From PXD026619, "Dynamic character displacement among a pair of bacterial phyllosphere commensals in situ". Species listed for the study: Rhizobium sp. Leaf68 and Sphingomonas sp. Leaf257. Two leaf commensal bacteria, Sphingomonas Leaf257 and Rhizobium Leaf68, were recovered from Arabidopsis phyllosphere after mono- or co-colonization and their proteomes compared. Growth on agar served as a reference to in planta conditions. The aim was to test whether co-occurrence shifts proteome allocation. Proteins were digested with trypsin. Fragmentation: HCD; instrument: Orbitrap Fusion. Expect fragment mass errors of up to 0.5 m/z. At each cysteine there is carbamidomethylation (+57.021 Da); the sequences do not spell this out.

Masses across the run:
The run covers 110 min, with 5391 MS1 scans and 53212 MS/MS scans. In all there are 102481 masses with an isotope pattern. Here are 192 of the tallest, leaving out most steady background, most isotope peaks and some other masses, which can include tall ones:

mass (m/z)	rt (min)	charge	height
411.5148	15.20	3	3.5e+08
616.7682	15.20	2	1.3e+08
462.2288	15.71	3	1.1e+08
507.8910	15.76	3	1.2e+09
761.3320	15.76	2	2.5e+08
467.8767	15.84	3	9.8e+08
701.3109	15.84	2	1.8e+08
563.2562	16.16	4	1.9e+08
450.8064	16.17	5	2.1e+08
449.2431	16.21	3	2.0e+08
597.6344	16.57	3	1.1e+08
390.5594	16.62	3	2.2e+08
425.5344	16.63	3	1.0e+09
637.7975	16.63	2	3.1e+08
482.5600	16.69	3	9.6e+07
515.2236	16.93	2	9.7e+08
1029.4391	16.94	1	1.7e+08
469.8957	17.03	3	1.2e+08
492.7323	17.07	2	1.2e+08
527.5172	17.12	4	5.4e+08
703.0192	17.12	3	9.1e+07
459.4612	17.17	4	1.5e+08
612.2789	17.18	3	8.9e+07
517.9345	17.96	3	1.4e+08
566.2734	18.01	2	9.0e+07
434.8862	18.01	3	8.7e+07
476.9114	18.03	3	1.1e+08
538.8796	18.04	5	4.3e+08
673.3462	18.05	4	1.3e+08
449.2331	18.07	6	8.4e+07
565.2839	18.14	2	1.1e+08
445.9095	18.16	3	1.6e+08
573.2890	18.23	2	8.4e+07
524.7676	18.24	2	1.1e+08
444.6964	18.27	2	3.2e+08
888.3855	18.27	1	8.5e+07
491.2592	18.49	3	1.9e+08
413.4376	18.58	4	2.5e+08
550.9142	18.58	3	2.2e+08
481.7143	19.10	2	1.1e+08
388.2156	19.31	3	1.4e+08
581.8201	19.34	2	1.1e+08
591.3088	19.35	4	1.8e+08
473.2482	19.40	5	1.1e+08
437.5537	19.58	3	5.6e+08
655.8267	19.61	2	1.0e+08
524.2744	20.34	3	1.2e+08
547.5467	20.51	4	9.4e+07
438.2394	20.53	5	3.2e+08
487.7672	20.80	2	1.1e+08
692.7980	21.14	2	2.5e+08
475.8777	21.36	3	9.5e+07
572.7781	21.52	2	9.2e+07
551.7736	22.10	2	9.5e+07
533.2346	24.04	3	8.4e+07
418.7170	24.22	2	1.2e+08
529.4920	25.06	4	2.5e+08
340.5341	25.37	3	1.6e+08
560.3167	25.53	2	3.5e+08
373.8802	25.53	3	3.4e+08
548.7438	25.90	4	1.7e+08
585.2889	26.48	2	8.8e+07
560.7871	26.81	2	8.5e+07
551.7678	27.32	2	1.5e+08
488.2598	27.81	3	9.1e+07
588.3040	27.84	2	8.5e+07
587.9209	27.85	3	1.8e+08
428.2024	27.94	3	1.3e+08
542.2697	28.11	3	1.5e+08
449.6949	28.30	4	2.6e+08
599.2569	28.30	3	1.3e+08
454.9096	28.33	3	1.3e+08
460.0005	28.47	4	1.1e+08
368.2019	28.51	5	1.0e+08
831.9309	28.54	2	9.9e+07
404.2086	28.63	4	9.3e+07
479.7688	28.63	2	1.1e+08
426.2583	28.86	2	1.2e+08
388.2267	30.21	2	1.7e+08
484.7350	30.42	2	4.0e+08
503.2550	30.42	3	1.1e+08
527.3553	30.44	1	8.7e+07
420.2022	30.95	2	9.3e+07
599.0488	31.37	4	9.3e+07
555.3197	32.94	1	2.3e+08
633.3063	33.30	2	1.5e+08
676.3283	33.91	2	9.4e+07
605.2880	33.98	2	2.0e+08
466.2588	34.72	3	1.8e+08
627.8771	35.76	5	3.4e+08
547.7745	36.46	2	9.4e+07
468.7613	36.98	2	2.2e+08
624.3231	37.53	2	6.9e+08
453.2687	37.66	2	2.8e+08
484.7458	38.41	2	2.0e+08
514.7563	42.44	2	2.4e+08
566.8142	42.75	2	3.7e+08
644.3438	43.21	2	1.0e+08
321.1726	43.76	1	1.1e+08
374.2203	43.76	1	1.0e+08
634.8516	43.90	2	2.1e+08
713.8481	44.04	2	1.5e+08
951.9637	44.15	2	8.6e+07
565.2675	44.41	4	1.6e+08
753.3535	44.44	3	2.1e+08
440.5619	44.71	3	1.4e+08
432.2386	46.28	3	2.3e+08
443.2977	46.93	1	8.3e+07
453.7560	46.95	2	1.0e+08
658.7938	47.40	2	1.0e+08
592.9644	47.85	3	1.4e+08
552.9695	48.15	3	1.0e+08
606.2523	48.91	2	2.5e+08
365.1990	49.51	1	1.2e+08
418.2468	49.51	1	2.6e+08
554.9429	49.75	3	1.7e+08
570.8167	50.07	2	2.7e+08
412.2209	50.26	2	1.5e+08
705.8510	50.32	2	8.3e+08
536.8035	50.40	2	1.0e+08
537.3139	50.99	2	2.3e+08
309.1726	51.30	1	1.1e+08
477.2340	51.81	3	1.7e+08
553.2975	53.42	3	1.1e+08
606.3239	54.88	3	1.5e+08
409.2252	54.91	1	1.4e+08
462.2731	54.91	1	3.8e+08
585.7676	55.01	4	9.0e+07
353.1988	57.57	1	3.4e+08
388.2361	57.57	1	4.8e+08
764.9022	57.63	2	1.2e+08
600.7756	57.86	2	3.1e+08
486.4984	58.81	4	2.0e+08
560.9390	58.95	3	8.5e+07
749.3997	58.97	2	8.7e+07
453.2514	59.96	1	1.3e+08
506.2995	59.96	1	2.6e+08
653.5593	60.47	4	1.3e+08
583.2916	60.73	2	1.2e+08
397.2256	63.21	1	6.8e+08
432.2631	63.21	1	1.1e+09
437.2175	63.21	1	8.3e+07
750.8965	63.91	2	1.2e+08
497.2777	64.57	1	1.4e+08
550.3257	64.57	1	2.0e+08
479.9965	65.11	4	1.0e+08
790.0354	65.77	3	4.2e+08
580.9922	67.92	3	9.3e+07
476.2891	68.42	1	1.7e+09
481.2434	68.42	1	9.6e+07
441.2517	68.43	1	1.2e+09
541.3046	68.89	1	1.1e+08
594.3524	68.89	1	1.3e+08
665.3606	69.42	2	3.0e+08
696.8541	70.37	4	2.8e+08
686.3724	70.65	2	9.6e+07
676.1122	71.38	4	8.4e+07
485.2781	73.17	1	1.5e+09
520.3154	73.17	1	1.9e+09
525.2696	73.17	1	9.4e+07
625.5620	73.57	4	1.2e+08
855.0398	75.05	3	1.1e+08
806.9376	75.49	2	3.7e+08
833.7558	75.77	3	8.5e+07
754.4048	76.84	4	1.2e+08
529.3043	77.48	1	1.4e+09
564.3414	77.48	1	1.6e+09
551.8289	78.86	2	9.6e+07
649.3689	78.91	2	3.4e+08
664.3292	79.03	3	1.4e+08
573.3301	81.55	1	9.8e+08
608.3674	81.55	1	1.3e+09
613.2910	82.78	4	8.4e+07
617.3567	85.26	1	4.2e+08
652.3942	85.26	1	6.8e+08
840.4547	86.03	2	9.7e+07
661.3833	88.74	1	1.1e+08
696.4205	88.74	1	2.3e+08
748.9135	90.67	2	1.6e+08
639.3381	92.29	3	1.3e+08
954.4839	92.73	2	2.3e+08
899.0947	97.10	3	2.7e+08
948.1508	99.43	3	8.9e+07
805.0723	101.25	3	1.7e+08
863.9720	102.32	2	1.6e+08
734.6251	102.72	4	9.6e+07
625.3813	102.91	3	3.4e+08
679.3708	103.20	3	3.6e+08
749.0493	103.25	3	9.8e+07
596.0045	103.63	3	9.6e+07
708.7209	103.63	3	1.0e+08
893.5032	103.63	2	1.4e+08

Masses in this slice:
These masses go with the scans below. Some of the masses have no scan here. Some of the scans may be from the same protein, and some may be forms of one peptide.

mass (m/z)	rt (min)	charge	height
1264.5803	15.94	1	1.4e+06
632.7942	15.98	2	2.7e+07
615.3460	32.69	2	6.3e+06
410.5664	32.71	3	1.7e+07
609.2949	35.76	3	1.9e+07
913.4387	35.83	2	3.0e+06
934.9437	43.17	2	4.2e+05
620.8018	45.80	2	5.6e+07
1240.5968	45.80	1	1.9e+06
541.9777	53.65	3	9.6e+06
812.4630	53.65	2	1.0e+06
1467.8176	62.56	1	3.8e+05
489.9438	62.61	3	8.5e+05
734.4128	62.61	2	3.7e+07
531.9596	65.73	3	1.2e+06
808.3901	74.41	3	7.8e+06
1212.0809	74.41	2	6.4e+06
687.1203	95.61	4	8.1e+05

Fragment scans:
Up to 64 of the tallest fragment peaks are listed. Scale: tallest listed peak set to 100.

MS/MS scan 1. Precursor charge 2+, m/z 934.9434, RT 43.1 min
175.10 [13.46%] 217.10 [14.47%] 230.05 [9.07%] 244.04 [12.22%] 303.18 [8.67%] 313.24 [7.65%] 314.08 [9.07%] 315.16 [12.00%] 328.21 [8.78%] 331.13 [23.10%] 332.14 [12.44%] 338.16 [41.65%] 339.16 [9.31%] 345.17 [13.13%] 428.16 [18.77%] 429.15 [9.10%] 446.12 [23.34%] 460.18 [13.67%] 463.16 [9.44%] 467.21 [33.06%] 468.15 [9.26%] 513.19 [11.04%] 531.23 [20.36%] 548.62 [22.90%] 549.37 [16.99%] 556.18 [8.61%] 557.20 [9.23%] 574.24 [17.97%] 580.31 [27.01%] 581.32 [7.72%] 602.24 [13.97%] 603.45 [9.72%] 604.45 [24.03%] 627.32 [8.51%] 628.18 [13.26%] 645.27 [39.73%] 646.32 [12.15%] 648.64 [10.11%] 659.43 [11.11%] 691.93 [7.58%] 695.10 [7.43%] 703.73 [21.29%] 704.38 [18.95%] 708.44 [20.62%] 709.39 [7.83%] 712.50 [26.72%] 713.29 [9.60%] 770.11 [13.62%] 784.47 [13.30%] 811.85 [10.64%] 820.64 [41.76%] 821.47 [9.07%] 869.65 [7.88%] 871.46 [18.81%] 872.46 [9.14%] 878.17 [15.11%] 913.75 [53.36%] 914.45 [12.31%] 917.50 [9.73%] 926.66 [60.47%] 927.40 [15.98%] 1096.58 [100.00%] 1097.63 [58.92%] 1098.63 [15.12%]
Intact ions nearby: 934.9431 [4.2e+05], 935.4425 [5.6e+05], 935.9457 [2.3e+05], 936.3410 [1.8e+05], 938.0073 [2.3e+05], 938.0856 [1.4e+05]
Candidate peptides: {"(carb)-ADTDQAQPQYKIEYR": "85%", "anything else": "15%"}
Source protein: DNA starvation/stationary phase protection protein (N4G62_00240, A0ABU5LKJ4, Sphingomonas sanguinis)
Peak annotations: 175.10 (y1+) | 230.05 (b2+) | 303.18 (a3+) | 313.24 (b3-H2O+) | 331.13 (b3+) | 338.16 (y2+) | 428.16 (b4-H2O+) | 446.12 (b4+) | 467.21 (y3+) | 468.15 (y3+ iso1) | 556.18 (b5-H2O+) | 557.20 (b5-NH3+) | 574.24 (b5+) | 580.31 (y4+) | 581.32 (y4+ iso1) | 627.32 (b6-H2O+) | 628.18 (b6-NH3+) | 645.27 (b6+) | 646.32 (b6+ iso1) | 708.44 (y5+) | 709.39 (y5+ iso1) | 712.50 (y11++) | 770.11 (y12++) | 820.64 (y13++) | 871.46 (y6+) | 872.46 (y6+ iso1) | 878.17 (y14++) | 1096.58 (y8+) | 1097.63 (y8+ iso1)

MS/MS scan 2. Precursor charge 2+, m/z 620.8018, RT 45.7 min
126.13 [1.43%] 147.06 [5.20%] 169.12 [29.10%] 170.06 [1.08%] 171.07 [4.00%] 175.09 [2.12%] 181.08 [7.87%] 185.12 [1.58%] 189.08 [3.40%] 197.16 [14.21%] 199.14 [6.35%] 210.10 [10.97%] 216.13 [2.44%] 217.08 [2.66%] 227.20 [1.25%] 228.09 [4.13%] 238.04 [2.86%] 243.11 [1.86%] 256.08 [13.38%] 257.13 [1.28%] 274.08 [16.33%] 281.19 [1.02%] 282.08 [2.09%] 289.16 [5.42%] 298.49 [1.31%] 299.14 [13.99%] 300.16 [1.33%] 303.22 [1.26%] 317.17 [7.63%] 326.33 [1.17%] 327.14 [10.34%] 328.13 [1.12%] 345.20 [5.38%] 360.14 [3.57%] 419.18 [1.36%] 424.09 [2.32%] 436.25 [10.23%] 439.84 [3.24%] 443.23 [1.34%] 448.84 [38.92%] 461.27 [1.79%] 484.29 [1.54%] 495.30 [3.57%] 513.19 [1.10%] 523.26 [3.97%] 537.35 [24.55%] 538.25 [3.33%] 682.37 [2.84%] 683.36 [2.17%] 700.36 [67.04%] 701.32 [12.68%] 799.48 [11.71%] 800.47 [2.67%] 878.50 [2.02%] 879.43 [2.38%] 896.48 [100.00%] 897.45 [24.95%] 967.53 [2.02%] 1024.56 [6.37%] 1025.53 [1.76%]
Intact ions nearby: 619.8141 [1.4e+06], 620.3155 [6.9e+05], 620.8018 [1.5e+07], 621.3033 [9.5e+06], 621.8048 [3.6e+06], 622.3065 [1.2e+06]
Candidate peptides: {"ESGAPVYTFGGR": "99%"}
Source protein: TonB-dependent receptor (NS258_10910, A0A147J7Z4, Sphingomonas sanguinis)
Peak annotations: 175.09 (y1+) | 189.08 (a2+) | 199.14 (b2-H2O+) | 217.08 (b2+) | 256.08 (b3-H2O+) | 274.08 (b3+) | 289.16 (y3+) | 317.17 (a4+) | 327.14 (b4-H2O+) | 345.20 (b4+) | 424.09 (b5-H2O+) | 436.25 (y4+) | 448.84 (y8++) | 523.26 (b6-H2O+) | 537.35 (y5+) | 538.25 (y5+ iso1) | 682.37 (y6-H2O+) | 700.36 (y6+) | 701.32 (y6+ iso1) | 799.48 (y7+) | 800.47 (y7+ iso1) | 878.50 (y8-H2O+) | 879.43 (y8-NH3+) | 896.48 (y8+) | 897.45 (y8+ iso1) | 967.53 (y9+) | 1024.56 (y10+) | 1025.53 (y10+ iso1)

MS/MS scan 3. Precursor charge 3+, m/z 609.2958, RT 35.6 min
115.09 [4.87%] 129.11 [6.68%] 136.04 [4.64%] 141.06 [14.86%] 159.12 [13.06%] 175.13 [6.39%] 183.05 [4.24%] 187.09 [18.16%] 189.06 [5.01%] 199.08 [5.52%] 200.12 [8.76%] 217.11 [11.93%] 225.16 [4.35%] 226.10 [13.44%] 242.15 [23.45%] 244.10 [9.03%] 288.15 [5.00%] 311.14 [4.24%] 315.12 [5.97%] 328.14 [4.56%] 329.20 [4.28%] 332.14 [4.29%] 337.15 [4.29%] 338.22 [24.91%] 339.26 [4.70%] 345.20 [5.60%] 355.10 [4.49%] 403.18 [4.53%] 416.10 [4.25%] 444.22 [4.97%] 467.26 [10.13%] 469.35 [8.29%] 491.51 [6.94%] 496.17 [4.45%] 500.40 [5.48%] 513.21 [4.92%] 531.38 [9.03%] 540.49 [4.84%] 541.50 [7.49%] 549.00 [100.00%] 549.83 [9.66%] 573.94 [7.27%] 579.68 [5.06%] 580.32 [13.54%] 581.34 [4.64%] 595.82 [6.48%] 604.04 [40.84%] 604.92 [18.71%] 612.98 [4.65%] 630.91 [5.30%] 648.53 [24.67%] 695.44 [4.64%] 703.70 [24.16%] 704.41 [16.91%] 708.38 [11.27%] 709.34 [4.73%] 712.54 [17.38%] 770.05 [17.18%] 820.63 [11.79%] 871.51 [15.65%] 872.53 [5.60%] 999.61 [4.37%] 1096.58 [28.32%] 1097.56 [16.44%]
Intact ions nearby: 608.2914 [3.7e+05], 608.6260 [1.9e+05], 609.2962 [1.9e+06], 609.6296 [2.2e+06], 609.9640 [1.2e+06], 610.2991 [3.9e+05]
Against scan 1, the neutral mass is about 43.01 Da lighter. The peaks in common include scan 1's y3+, y4+, y5+, y6+, y8+, y11++, y12++ and y13++. Shifted by that mass: that scan's b2+ to 187.09, b3+ to 288.15, b4+ to 403.18.
Candidate peptides: {"ADTDQAQPQYKIEYR": "99%"}
Source protein: DNA starvation/stationary phase protection protein (N4G62_00240, A0ABU5LKJ4, Sphingomonas sanguinis)
Peak annotations: 136.04 (imm Y) | 159.12 (a2+) | 175.13 (y1+) | 187.09 (b2+) | 288.15 (b3+) | 338.22 (y2+) | 403.18 (b4+) | 467.26 (y3+) | 469.35 (b9-H2O++ or y11-H2O+++) | 500.40 (y7++) | 513.21 (b5-H2O+) | 549.00 (y8++) | 580.32 (y4+) | 581.34 (y4+ iso1) | 612.98 (y9++) | 648.53 (y10++) | 708.38 (y5+) | 709.34 (y5+ iso1) | 712.54 (y11++) | 770.05 (y12++) | 820.63 (y13++) | 871.51 (y6+) | 872.53 (y6+ iso1) | 999.61 (y7+) | 1096.58 (y8+) | 1097.56 (y8+ iso1)

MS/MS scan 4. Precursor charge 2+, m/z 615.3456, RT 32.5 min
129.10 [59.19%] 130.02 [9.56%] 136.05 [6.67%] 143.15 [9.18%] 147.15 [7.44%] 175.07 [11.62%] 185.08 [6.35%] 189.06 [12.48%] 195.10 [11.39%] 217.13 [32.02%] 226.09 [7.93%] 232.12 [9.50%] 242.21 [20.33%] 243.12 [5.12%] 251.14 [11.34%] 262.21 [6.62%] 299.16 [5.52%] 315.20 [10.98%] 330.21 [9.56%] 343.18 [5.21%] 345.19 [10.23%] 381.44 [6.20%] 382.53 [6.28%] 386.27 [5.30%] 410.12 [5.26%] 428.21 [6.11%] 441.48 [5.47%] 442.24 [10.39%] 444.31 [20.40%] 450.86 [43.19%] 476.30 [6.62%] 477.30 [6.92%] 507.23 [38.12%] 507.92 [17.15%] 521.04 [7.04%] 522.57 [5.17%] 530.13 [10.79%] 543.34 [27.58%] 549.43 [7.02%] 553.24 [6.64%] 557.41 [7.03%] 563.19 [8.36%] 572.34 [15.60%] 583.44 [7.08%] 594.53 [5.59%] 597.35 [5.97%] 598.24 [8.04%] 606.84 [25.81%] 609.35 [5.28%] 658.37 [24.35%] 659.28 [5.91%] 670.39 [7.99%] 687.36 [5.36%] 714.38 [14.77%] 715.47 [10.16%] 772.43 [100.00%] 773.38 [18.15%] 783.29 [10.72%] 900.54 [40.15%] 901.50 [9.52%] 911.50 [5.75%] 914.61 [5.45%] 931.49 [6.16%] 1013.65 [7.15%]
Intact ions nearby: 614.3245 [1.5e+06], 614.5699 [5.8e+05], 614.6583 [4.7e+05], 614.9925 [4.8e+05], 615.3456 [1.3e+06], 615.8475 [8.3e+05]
Candidate peptides: {"SEIKNDVVLGR": "99%"}
Source protein: TonB-dependent receptor (NS258_10910, A0A147J7Z4, Sphingomonas sanguinis)
Peak annotations: 175.07 (y1+) | 189.06 (a2+) | 217.13 (b2+) | 232.12 (y2+) | 330.21 (b3+) | 345.19 (y3+) | 444.31 (y4+) | 450.86 (y8++) | 507.23 (y9++) | 543.34 (y5+) | 572.34 (b5+) | 658.37 (y6+) | 659.28 (y6+ iso1) | 670.39 (b6-NH3+) | 687.36 (b6+) | 772.43 (y7+) | 773.38 (y7+ iso1) | 900.54 (y8+) | 901.50 (y8+ iso1) | 1013.65 (y9+)

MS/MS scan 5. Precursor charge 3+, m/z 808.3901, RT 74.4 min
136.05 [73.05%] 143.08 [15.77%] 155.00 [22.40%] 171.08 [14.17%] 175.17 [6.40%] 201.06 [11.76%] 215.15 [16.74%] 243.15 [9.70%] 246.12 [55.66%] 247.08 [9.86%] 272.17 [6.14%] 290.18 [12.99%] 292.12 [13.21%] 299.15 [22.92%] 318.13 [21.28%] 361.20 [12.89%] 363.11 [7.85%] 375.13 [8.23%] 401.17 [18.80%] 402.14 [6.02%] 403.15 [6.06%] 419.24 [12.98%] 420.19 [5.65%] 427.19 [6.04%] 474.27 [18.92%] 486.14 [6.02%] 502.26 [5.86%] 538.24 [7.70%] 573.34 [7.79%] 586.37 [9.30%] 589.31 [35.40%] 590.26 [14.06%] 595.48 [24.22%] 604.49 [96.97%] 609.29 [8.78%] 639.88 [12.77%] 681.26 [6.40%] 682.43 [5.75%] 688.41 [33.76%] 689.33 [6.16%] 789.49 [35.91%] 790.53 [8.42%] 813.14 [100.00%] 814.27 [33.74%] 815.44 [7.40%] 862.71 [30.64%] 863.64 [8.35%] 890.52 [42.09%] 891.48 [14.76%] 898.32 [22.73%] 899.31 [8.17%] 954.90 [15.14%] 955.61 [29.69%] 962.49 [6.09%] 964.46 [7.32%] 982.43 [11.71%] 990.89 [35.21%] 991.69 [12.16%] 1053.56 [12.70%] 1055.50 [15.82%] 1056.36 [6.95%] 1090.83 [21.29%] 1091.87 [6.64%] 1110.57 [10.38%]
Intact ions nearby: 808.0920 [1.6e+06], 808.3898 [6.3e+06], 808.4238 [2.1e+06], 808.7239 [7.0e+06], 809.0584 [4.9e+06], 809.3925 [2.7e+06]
Candidate peptides: {"GIQYQTYGAYAPGYTTVDLDAR": "99%"}
Source protein: TonB-dependent receptor (NS258_10910, A0A147J7Z4, Sphingomonas sanguinis)
Peak annotations: 136.05 (imm Y) | 143.08 (a2+) | 171.08 (b2+) | 175.17 (y1+) | 246.12 (y2+) | 299.15 (b3+) | 361.20 (y3+) | 474.27 (y4+) | 589.31 (y5+) | 595.48 (y11-H2O++) | 604.49 (y11++) | 639.88 (y12++) | 688.41 (y6+) | 689.33 (y6+ iso1) | 789.49 (y7+) | 790.53 (y7+ iso1) | 890.52 (y8+) | 891.48 (y8+ iso1) | 964.46 (b9-H2O+) | 982.43 (b9+) | 1053.56 (y9+) | 1110.57 (y10+)

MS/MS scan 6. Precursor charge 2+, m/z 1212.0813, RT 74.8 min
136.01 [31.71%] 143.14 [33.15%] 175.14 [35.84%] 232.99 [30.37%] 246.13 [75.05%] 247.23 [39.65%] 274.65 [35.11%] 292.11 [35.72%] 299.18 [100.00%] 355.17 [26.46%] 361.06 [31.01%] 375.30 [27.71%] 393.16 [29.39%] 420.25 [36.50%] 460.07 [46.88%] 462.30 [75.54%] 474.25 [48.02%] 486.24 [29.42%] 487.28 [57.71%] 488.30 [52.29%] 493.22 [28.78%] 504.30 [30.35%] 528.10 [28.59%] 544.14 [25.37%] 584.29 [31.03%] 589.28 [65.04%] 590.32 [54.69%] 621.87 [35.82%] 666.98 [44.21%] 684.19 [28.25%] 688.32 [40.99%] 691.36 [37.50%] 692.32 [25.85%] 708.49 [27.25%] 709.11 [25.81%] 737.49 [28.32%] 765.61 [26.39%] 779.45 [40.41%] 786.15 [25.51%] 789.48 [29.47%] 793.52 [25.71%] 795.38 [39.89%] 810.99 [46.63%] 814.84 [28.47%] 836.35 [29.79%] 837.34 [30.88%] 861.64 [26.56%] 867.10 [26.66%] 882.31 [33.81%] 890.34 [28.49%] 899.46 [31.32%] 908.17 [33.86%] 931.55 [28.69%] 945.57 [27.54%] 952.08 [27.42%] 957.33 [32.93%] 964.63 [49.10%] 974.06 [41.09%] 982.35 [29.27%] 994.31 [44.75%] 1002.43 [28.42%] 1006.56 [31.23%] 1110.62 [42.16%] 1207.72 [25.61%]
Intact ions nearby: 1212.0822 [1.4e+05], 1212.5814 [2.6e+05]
The same neutral mass as scan 5, in a different charge state and at about the same time. The peaks in common include scan 5's y2+, y3+, y4+, y5+, y6+, y7+, y8+ and y10+.
Candidate peptides: {"GIQYQTYGAYAPGYTTVDLDAR": "99%"}
Source protein: TonB-dependent receptor (NS258_10910, A0A147J7Z4, Sphingomonas sanguinis)
Peak annotations: 136.01 (imm Y) | 143.14 (a2+) | 175.14 (y1+) | 246.13 (y2+) | 299.18 (b3+) | 361.06 (y3+) | 462.30 (b4+) | 474.25 (y4+) | 589.28 (y5+) | 688.32 (y6+) | 691.36 (b6+) | 789.48 (y7+) | 836.35 (b7-H2O+) | 867.10 (y16++) | 890.34 (y8+) | 982.35 (b9+) | 1110.62 (y10+) | 1207.72 (y11+)

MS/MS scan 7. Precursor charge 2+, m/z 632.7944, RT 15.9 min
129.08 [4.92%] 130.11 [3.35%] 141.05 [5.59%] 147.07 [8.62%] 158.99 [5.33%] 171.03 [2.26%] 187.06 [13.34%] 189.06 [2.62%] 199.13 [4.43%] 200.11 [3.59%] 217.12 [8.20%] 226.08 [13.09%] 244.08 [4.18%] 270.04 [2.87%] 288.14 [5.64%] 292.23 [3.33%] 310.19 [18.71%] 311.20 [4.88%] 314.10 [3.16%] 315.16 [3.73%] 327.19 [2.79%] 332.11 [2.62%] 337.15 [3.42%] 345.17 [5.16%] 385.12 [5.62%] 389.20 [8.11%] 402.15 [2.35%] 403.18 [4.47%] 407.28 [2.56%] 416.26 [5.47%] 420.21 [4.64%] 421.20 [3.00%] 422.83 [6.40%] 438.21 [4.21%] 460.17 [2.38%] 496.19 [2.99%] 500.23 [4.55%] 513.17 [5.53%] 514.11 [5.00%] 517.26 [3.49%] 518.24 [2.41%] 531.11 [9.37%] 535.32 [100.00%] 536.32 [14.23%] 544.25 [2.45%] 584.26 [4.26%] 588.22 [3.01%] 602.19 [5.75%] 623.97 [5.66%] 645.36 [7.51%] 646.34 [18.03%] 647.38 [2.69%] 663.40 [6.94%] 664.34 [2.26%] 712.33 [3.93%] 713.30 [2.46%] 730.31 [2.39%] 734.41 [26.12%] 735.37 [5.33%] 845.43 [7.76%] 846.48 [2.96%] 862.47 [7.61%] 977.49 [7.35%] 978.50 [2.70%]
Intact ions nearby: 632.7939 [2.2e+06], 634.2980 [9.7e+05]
Compared with scan 3, the neutral mass is about 561.29 Da lighter. Shared peaks include that scan's b2+, b3+ and b4+. Moved by the same mass: scan 3's y5+ to 147.07 (y1+ here), y6+ to 310.19 (y2+ here), y7+ to 438.21 (y3+ here), y8+ to 535.32 (y4+ here).
Candidate peptides: {"ADTDQAQPQYK": "99%"}
Source protein: DNA starvation/stationary phase protection protein (N4G62_00240, A0ABU5LKJ4, Sphingomonas sanguinis)
Peak annotations: 129.08 (y1-H2O+) | 147.07 (y1+) | 158.99 (a2+) | 187.06 (b2+) | 270.04 (b3-H2O+) | 288.14 (b3+) | 292.23 (y2-H2O+) | 310.19 (y2+) | 385.12 (b4-H2O+) | 403.18 (b4+) | 420.21 (y3-H2O+) | 438.21 (y3+) | 513.17 (b5-H2O+) | 517.26 (y4-H2O+) | 531.11 (b5+ or y9-H2O++) | 535.32 (y4+) | 536.32 (y4+ iso1) | 584.26 (b6-H2O+) | 602.19 (b6+) | 645.36 (y5-H2O+) | 646.34 (y5-NH3+) | 647.38 (y5-NH3+ iso1) | 663.40 (y5+) | 664.34 (y5+ iso1) | 712.33 (b7-H2O+) | 730.31 (b7+) | 734.41 (y6+) | 735.37 (y6+ iso1) | 845.43 (y7-NH3+) | 846.48 (y7-NH3+ iso1) | 862.47 (y7+) | 977.49 (y8+) | 978.50 (y8+ iso1)

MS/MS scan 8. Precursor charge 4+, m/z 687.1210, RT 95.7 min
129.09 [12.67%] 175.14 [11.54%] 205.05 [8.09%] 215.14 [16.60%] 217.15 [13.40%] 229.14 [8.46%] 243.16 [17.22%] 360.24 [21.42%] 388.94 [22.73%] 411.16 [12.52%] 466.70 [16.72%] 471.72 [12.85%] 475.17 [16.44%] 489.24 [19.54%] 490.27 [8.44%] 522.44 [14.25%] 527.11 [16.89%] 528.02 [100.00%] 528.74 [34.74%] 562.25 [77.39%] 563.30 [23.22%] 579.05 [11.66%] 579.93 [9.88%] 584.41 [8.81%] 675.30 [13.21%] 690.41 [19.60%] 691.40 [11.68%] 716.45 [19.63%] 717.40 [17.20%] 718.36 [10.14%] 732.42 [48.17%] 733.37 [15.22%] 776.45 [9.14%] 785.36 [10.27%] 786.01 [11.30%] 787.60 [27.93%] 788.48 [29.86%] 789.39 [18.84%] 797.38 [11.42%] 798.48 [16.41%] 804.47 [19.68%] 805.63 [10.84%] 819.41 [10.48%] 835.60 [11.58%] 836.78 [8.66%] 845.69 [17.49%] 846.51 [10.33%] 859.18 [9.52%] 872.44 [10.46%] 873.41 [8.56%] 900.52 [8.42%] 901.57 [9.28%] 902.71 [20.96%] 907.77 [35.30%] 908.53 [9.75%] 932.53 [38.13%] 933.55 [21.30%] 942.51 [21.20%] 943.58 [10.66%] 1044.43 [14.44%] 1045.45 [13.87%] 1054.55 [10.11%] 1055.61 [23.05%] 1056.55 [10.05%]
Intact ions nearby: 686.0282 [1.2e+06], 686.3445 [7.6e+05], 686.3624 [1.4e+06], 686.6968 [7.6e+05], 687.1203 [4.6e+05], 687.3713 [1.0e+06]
Candidate peptides: {"IEYREIQPFGTLKDLPLGLSDNAR": "99%"}
Source protein: DNA starvation/stationary phase protection protein (N4G62_00240, A0ABU5LKJ4, Sphingomonas sanguinis)
Peak annotations: 175.14 (y1+) | 215.14 (a2+) | 229.14 (y2-NH3+) | 243.16 (b2+) | 360.24 (y3+) | 475.17 (y4+) | 528.74 (y10++) | 562.25 (y5+) | 563.30 (y5+ iso1) | 675.30 (y6+) | 732.42 (y7+) | 733.37 (y7+ iso1) | 776.45 (a6+ or y15-H2O++) | 788.48 (b13++) | 804.47 (b6+) | 805.63 (b6+ iso1) | 859.18 (y16++) | 902.71 (b15++) | 907.77 (y17++) | 932.53 (b7+) | 933.55 (b7+ iso1) | 942.51 (y9+) | 943.58 (y9+ iso1) | 1055.61 (y10+) | 1056.55 (y10+ iso1)

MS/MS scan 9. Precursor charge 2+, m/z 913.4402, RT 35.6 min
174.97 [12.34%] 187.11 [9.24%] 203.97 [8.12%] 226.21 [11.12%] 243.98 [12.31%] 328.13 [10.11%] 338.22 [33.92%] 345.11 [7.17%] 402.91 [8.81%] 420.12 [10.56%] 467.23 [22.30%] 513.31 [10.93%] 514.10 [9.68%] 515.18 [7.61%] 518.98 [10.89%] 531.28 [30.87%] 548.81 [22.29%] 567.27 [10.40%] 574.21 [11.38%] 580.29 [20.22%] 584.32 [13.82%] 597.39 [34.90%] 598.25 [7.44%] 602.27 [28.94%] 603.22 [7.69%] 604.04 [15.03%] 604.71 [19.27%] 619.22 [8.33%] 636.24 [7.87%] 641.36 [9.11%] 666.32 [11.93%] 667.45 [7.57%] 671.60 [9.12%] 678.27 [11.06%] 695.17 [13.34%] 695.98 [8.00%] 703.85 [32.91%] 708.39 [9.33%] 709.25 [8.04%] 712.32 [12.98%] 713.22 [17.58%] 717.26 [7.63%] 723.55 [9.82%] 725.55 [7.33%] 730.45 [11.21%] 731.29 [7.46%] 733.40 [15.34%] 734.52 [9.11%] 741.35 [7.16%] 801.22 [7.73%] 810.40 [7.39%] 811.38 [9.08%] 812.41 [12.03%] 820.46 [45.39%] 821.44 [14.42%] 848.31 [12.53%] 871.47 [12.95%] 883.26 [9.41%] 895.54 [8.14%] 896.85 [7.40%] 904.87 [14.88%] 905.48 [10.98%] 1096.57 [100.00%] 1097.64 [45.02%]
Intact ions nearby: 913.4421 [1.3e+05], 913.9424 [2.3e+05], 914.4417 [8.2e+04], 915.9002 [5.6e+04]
Same neutral mass as scan 3, at another charge and at about the same time. The peaks in common include that scan's y2+, y3+, y4+, y5+, y6+, y8+, y8++ and y13++.
Candidate peptides: {"ADTDQAQPQYKIEYR": "99%"}
Source protein: DNA starvation/stationary phase protection protein (N4G62_00240, A0ABU5LKJ4, Sphingomonas sanguinis)
Peak annotations: 187.11 (b2+) | 338.22 (y2+) | 467.23 (y3+) | 531.28 (b5+) | 548.81 (y8++) | 574.21 (a6+) | 580.29 (y4+) | 584.32 (b6-H2O+) | 602.27 (b6+) | 603.22 (b6+ iso1) | 708.39 (y5+) | 712.32 (b7-H2O+) | 713.22 (b7-NH3+) | 730.45 (b7+) | 810.40 (b8-NH3+) | 820.46 (y13++) | 871.47 (y6+) | 1096.57 (y8+) | 1097.64 (y8+ iso1)

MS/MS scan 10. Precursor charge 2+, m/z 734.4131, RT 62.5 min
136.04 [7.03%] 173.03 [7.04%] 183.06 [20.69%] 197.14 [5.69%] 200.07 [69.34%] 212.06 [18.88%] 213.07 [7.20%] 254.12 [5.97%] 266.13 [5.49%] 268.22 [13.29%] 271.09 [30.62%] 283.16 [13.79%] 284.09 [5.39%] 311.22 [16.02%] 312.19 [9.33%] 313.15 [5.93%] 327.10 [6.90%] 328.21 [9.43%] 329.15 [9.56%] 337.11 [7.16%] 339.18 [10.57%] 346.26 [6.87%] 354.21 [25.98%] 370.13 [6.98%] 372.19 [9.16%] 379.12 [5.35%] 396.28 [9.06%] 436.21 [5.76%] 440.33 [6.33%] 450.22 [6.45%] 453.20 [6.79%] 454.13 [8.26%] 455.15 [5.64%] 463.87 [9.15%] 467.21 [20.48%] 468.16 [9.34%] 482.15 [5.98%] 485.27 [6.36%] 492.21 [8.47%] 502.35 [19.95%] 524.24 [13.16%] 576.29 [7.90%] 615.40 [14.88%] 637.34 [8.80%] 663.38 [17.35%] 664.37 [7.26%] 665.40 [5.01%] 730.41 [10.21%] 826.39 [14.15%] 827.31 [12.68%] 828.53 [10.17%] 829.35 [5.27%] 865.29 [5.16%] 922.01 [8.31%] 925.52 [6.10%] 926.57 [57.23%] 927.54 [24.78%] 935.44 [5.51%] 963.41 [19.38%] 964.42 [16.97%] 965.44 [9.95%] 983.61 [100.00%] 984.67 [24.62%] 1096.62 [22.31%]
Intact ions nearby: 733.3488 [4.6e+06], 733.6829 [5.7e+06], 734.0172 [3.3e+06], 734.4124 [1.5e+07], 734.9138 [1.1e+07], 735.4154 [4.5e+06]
Candidate peptides: {"AQATLGPVDLGVQAK": "99%"}
Source protein: TonB-dependent receptor (NS258_10910, A0A147J7Z4, Sphingomonas sanguinis)
Peak annotations: 183.06 (b2-NH3+) | 200.07 (b2+) | 254.12 (b3-NH3+) | 271.09 (b3+) | 328.21 (y3-H2O+) | 329.15 (y3-NH3+) | 346.26 (y3+) | 354.21 (b4-H2O+) | 372.19 (b4+) | 463.87 (y9++) | 467.21 (b5-H2O+) | 492.21 (y10++) | 502.35 (y5+) | 524.24 (b6-H2O+) | 615.40 (y6+) | 730.41 (y7+) | 926.57 (y9+) | 927.54 (y9+ iso1) | 983.61 (y10+) | 984.67 (y10+ iso1) | 1096.62 (y11+)

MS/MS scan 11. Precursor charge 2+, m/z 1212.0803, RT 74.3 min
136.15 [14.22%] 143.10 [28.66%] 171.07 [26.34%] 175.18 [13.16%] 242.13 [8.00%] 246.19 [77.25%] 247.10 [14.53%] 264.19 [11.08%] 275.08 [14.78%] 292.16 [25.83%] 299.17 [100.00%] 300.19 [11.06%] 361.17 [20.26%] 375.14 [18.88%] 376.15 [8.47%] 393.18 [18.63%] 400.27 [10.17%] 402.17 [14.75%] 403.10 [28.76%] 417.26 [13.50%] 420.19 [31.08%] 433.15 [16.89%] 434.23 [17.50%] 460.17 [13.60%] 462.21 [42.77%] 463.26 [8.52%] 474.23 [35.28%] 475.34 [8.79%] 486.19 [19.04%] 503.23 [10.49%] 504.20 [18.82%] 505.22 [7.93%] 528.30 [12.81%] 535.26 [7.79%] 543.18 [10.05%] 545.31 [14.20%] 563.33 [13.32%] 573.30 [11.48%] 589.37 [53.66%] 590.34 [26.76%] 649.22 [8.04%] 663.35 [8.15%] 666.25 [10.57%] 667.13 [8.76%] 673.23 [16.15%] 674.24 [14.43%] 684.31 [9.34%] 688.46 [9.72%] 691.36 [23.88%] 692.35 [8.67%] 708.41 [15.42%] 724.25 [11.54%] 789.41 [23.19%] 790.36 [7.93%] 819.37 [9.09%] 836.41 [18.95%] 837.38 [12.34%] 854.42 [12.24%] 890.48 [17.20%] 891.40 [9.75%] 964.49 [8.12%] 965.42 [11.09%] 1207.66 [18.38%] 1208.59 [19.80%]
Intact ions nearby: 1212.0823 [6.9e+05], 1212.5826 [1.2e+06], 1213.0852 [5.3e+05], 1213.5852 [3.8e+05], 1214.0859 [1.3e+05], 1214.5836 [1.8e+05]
Same precursor as scan 6. Shared peaks include that scan's y2+, y3+, y4+, y5+, y6+, y7+, y8+ and y11+.
Candidate peptides: {"GIQYQTYGAYAPGYTTVDLDAR": "99%"}
Source protein: TonB-dependent receptor (NS258_10910, A0A147J7Z4, Sphingomonas sanguinis)
Peak annotations: 136.15 (imm Y) | 143.10 (a2+) | 171.07 (b2+) | 175.18 (y1+) | 246.19 (y2+) | 299.17 (b3+) | 361.17 (y3+) | 434.23 (a4+) | 462.21 (b4+) | 463.26 (b4+ iso1) | 474.23 (y4+) | 475.34 (y4+ iso1) | 573.30 (b5-NH3+) | 589.37 (y5+) | 590.34 (b5+) | 663.35 (a6+) | 688.46 (y6+) | 691.36 (b6+) | 692.35 (b6+ iso1) | 789.41 (y7+) | 790.36 (y7+ iso1) | 836.41 (b7-H2O+) | 854.42 (b7+) | 890.48 (y8+) | 891.40 (y8+ iso1) | 964.49 (b9-H2O+) | 965.42 (b9-NH3+) | 1207.66 (y11+)

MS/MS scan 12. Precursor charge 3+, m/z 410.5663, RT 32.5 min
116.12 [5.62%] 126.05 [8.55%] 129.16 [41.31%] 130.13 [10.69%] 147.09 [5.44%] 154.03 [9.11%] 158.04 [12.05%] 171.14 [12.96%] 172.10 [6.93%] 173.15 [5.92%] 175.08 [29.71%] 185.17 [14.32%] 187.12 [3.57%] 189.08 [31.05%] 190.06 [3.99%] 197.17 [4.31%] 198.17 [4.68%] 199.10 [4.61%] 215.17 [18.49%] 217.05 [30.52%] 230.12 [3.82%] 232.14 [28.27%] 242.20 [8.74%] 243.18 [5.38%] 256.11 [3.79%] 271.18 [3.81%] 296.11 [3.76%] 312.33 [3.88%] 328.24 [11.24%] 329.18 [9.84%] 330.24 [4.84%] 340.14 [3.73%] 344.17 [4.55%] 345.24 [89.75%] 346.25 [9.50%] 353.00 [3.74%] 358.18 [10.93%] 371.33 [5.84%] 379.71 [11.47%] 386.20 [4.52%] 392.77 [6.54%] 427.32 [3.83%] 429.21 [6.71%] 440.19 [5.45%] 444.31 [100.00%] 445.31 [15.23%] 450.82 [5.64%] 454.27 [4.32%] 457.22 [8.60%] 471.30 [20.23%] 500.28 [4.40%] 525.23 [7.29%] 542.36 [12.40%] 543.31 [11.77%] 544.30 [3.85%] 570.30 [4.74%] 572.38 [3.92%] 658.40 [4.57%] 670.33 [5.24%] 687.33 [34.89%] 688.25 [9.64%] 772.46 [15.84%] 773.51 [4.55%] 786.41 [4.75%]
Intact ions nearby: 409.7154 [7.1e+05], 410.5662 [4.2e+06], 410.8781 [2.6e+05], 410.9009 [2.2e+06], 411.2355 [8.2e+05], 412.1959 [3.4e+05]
Same neutral mass as scan 4, in a different charge state and at about the same time. Shared peaks include scan 4's b6+, y1+, y2+, y3+, y4+, y6+, y7+ and y8++.
Candidate peptides: {"SEIKNDVVLGR": "99%"}
Source protein: TonB-dependent receptor (NS258_10910, A0A147J7Z4, Sphingomonas sanguinis)
Peak annotations: 158.04 (y1-NH3+) | 175.08 (y1+) | 189.08 (a2+) | 215.17 (y2-NH3+) | 217.05 (b2+) | 232.14 (y2+) | 328.24 (y3-NH3+) | 344.17 (b6++) | 345.24 (y3+) | 427.32 (y4-NH3+) | 444.31 (y4+) | 445.31 (y4+ iso1) | 450.82 (y8++) | 572.38 (b5+) | 658.40 (y6+) | 670.33 (b6-NH3+) | 687.33 (b6+) | 688.25 (b6+ iso1) | 772.46 (y7+) | 773.51 (y7+ iso1) | 786.41 (b7+)

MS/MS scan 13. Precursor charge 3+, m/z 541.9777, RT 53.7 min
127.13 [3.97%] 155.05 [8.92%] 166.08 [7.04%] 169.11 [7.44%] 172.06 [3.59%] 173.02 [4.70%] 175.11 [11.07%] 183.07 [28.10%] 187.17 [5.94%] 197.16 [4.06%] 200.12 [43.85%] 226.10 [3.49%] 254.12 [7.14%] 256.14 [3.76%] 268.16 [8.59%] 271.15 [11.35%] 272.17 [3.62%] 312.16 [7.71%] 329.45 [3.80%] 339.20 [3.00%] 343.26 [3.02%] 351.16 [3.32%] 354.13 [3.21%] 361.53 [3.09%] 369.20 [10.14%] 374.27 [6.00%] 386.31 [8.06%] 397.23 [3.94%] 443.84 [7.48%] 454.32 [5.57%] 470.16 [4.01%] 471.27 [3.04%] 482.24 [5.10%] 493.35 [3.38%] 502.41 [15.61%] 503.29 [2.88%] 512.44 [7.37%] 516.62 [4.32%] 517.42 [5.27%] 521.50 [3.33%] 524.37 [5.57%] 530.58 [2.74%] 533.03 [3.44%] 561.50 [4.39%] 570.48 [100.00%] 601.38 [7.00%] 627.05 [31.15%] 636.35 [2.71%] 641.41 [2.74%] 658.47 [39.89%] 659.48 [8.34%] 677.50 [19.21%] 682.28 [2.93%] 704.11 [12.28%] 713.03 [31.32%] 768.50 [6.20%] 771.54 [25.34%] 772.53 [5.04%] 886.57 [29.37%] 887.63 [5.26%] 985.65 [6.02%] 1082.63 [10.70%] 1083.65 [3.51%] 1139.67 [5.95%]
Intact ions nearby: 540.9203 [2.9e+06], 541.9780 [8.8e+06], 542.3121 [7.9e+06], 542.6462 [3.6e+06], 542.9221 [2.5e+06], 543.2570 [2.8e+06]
Compared with scan 10, this peptide measures about 156.10 Da heavier. The peaks in common include that scan's b2+ and b3+. Moved by the same mass: scan 10's y3+ to 502.41 (y4+ here), y5+ to 658.47 (y6+ here), y6+ to 771.54 (y7+ here), y7+ to 886.57 (y8+ here), y9+ to 1082.63 (y10+ here).
Candidate peptides: {"AQATLGPVDLGVQAKR": "99%"}
Source protein: TonB-dependent receptor (NS258_10910, A0A147J7Z4, Sphingomonas sanguinis)
Peak annotations: 172.06 (a2+) | 175.11 (y1+) | 183.07 (b2-NH3+) | 200.12 (b2+) | 254.12 (b3-NH3+) | 271.15 (b3+) | 374.27 (y3+) | 386.31 (y7++) | 443.84 (y8++) | 493.35 (y9++) | 502.41 (y4+) | 524.37 (b6-H2O+) | 570.48 (y11++) | 601.38 (y5+) | 627.05 (y12++) | 641.41 (y6-NH3+) | 658.47 (y6+) | 659.48 (y6+ iso1) | 677.50 (y13++) | 704.11 (y14-H2O++) | 713.03 (y14++) | 771.54 (y7+) | 772.53 (y7+ iso1) | 886.57 (y8+) | 887.63 (y8+ iso1) | 985.65 (y9+) | 1082.63 (y10+) | 1083.65 (y10+ iso1) | 1139.67 (y11+)

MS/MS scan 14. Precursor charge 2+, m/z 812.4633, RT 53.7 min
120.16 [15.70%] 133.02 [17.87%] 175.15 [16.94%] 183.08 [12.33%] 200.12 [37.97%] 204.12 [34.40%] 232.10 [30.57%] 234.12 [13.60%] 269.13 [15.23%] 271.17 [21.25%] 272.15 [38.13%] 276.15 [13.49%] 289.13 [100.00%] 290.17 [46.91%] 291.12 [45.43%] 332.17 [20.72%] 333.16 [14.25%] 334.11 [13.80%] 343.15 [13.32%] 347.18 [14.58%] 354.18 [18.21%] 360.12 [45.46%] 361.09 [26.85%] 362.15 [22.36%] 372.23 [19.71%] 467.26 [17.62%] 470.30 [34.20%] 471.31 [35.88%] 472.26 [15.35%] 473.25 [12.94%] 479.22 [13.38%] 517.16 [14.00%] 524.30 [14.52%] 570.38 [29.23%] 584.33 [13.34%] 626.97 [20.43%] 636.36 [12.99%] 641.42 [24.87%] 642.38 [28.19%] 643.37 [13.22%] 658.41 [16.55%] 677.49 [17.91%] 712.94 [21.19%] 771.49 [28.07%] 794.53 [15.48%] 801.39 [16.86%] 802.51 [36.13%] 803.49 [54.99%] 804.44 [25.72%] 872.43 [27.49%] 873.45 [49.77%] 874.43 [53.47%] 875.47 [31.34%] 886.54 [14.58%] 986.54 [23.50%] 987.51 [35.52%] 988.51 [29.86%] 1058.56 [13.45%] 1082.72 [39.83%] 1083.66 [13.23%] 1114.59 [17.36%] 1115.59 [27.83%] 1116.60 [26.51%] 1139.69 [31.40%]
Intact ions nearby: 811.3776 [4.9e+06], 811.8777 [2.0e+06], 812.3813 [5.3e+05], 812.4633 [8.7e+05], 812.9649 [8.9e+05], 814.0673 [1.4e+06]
Same neutral mass as scan 13, at another charge and at about the same time. The peaks in common include scan 13's y7+, y8+, y10+, y11+, y11++, y12++, y13++ and y14++.
Candidate peptides: {"AQATLGPVDLGVQAKR": "99%"}
Source protein: TonB-dependent receptor (NS258_10910, A0A147J7Z4, Sphingomonas sanguinis)
Peak annotations: 175.15 (y1+) | 183.08 (b2-NH3+) | 200.12 (b2+) | 271.17 (b3+) | 354.18 (b4-H2O+) | 372.23 (b4+) | 467.26 (b5-H2O+) | 524.30 (b6-H2O+) | 570.38 (y11++) | 584.33 (y5-NH3+) | 626.97 (y12++) | 641.42 (y6-NH3+) | 658.41 (y6+) | 677.49 (y13++) | 712.94 (y14++) | 771.49 (y7+) | 803.49 (prec-H2O++) | 886.54 (y8+) | 1082.72 (y10+) | 1083.66 (y10+ iso1) | 1139.69 (y11+)

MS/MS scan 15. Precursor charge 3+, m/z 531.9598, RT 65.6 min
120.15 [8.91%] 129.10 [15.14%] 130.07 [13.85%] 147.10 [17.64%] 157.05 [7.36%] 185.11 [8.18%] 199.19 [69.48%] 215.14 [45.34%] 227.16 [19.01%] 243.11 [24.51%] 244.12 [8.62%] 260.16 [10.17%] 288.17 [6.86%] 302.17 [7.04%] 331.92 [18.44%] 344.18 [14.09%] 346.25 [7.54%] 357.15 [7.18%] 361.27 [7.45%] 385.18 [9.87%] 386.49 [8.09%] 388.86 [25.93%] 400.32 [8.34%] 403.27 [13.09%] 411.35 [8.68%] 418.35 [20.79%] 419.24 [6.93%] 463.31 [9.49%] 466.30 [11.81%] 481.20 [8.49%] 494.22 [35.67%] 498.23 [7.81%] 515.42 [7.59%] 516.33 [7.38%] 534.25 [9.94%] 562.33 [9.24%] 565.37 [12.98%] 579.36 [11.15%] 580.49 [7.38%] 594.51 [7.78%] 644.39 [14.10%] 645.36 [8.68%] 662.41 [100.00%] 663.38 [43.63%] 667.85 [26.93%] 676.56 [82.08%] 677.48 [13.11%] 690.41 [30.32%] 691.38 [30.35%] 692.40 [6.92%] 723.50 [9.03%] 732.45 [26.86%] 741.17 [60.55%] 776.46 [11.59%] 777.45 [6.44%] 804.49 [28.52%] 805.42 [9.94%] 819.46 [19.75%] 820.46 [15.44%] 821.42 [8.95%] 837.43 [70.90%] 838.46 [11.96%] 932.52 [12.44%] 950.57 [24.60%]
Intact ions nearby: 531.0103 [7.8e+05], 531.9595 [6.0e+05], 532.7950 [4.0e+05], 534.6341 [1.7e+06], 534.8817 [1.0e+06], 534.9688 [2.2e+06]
Against scan 8, this peptide measures about 1151.60 Da lighter. The peaks in common include that scan's b2+, b6+ and b7+. Shifted by that mass, divided by the ion's charge: that scan's y17++ to 331.92 (y6++ here).
Candidate peptides: {"IEYREIQPFGTLK": "99%"}
Source protein: DNA starvation/stationary phase protection protein (N4G62_00240, A0ABU5LKJ4, Sphingomonas sanguinis)
Peak annotations: 120.15 (imm F) | 129.10 (y1-H2O+) | 147.10 (y1+) | 215.14 (a2+) | 243.11 (b2+) | 260.16 (y2+) | 331.92 (y6++) | 346.25 (b5++) | 361.27 (y3+) | 400.32 (y4-H2O+) | 418.35 (y4+) | 419.24 (y4+ iso1) | 494.22 (y12+++) | 515.42 (b8++) | 562.33 (b4+) | 565.37 (y5+) | 644.39 (y6-H2O+) | 662.41 (y6+) | 663.38 (y6+ iso1) | 676.56 (y11++) | 691.38 (b5+) | 692.40 (b5+ iso1) | 741.17 (y12++) | 804.49 (b6+) | 805.42 (b6+ iso1) | 932.52 (b7+)

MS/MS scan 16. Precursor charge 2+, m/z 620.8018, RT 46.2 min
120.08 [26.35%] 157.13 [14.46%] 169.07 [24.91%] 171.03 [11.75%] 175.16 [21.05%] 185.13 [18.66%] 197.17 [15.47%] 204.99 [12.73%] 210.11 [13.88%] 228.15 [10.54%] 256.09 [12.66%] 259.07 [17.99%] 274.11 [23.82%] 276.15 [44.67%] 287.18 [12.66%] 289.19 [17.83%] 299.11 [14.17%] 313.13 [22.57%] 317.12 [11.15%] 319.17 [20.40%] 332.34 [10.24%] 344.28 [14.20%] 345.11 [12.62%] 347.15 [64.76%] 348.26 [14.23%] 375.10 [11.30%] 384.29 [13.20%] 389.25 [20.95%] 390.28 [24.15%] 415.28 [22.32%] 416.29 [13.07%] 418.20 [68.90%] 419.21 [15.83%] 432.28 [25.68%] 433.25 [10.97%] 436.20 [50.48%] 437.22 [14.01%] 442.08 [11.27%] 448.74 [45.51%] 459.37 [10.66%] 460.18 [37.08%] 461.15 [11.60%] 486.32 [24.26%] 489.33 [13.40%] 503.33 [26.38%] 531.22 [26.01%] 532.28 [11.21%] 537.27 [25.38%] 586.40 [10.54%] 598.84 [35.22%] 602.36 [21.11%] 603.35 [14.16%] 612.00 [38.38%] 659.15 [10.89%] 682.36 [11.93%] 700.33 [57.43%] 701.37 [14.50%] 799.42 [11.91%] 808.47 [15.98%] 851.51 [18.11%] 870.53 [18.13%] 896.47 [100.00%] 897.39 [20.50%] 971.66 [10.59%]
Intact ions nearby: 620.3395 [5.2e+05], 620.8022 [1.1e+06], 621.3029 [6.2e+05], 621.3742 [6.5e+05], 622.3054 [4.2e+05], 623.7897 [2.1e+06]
The same precursor as scan 2 and at about the same time. Shared peaks include scan 2's y1+, y3+, y4+, y5+, y6+, y7+, y8+ and y8++.
Candidate peptides: {"ESGAPVYTFGGR": "99%"}
Source protein: TonB-dependent receptor (NS258_10910, A0A147J7Z4, Sphingomonas sanguinis)
Peak annotations: 120.08 (imm F) | 157.13 (y1-H2O+) | 175.16 (y1+) | 256.09 (b3-H2O+) | 274.11 (b3+) | 289.19 (y3+) | 317.12 (a4+) | 345.11 (b4+) | 418.20 (y4-H2O+) | 436.20 (y4+) | 437.22 (y4+ iso1) | 442.08 (b5+) | 448.74 (y8++) | 537.27 (y5+) | 612.00 (prec-H2O++) | 682.36 (y6-H2O+) | 700.33 (y6+) | 701.37 (y6+ iso1) | 799.42 (y7+) | 896.47 (y8+) | 897.39 (y8+ iso1)

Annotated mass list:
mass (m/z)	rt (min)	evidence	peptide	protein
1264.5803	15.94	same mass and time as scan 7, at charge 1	ADTDQAQPQYK	DNA starvation/stationary phase protection protein (A0ABU5LKJ4)
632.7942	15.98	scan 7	ADTDQAQPQYK	DNA starvation/stationary phase protection protein (A0ABU5LKJ4)
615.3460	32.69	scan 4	SEIKNDVVLGR	TonB-dependent receptor (A0A147J7Z4)
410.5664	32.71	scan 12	SEIKNDVVLGR	TonB-dependent receptor (A0A147J7Z4)
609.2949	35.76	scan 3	ADTDQAQPQYKIEYR	DNA starvation/stationary phase protection protein (A0ABU5LKJ4)
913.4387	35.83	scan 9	ADTDQAQPQYKIEYR	DNA starvation/stationary phase protection protein (A0ABU5LKJ4)
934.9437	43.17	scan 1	(carb)-ADTDQAQPQYKIEYR	DNA starvation/stationary phase protection protein (A0ABU5LKJ4)
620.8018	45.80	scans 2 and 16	ESGAPVYTFGGR	TonB-dependent receptor (A0A147J7Z4)
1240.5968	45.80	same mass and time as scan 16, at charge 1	ESGAPVYTFGGR	TonB-dependent receptor (A0A147J7Z4)
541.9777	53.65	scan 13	AQATLGPVDLGVQAKR	TonB-dependent receptor (A0A147J7Z4)
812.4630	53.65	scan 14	AQATLGPVDLGVQAKR	TonB-dependent receptor (A0A147J7Z4)
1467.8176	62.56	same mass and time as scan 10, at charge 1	AQATLGPVDLGVQAK	TonB-dependent receptor (A0A147J7Z4)
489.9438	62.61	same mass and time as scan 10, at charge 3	AQATLGPVDLGVQAK	TonB-dependent receptor (A0A147J7Z4)
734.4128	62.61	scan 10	AQATLGPVDLGVQAK	TonB-dependent receptor (A0A147J7Z4)
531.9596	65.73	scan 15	IEYREIQPFGTLK	DNA starvation/stationary phase protection protein (A0ABU5LKJ4)
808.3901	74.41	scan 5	GIQYQTYGAYAPGYTTVDLDAR	TonB-dependent receptor (A0A147J7Z4)
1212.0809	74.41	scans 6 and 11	GIQYQTYGAYAPGYTTVDLDAR	TonB-dependent receptor (A0A147J7Z4)
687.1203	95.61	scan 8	IEYREIQPFGTLKDLPLGLSDNAR	DNA starvation/stationary phase protection protein (A0ABU5LKJ4)

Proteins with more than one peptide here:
- Scans 1, 3, 7, 8, 9 and 15: 4 peptides of DNA starvation/stationary phase protection protein (N4G62_00240, A0ABU5LKJ4, Sphingomonas sanguinis). These scans cover residues 2-36 of its 189 residues.
- Scans 2, 4, 5, 6, 10, 11, 12, 13, 14 and 16: 5 peptides of TonB-dependent receptor (NS258_10910, A0A147J7Z4, Sphingomonas sanguinis). These scans cover residues 727-737, 767-794 and 834-855 of its 918 residues.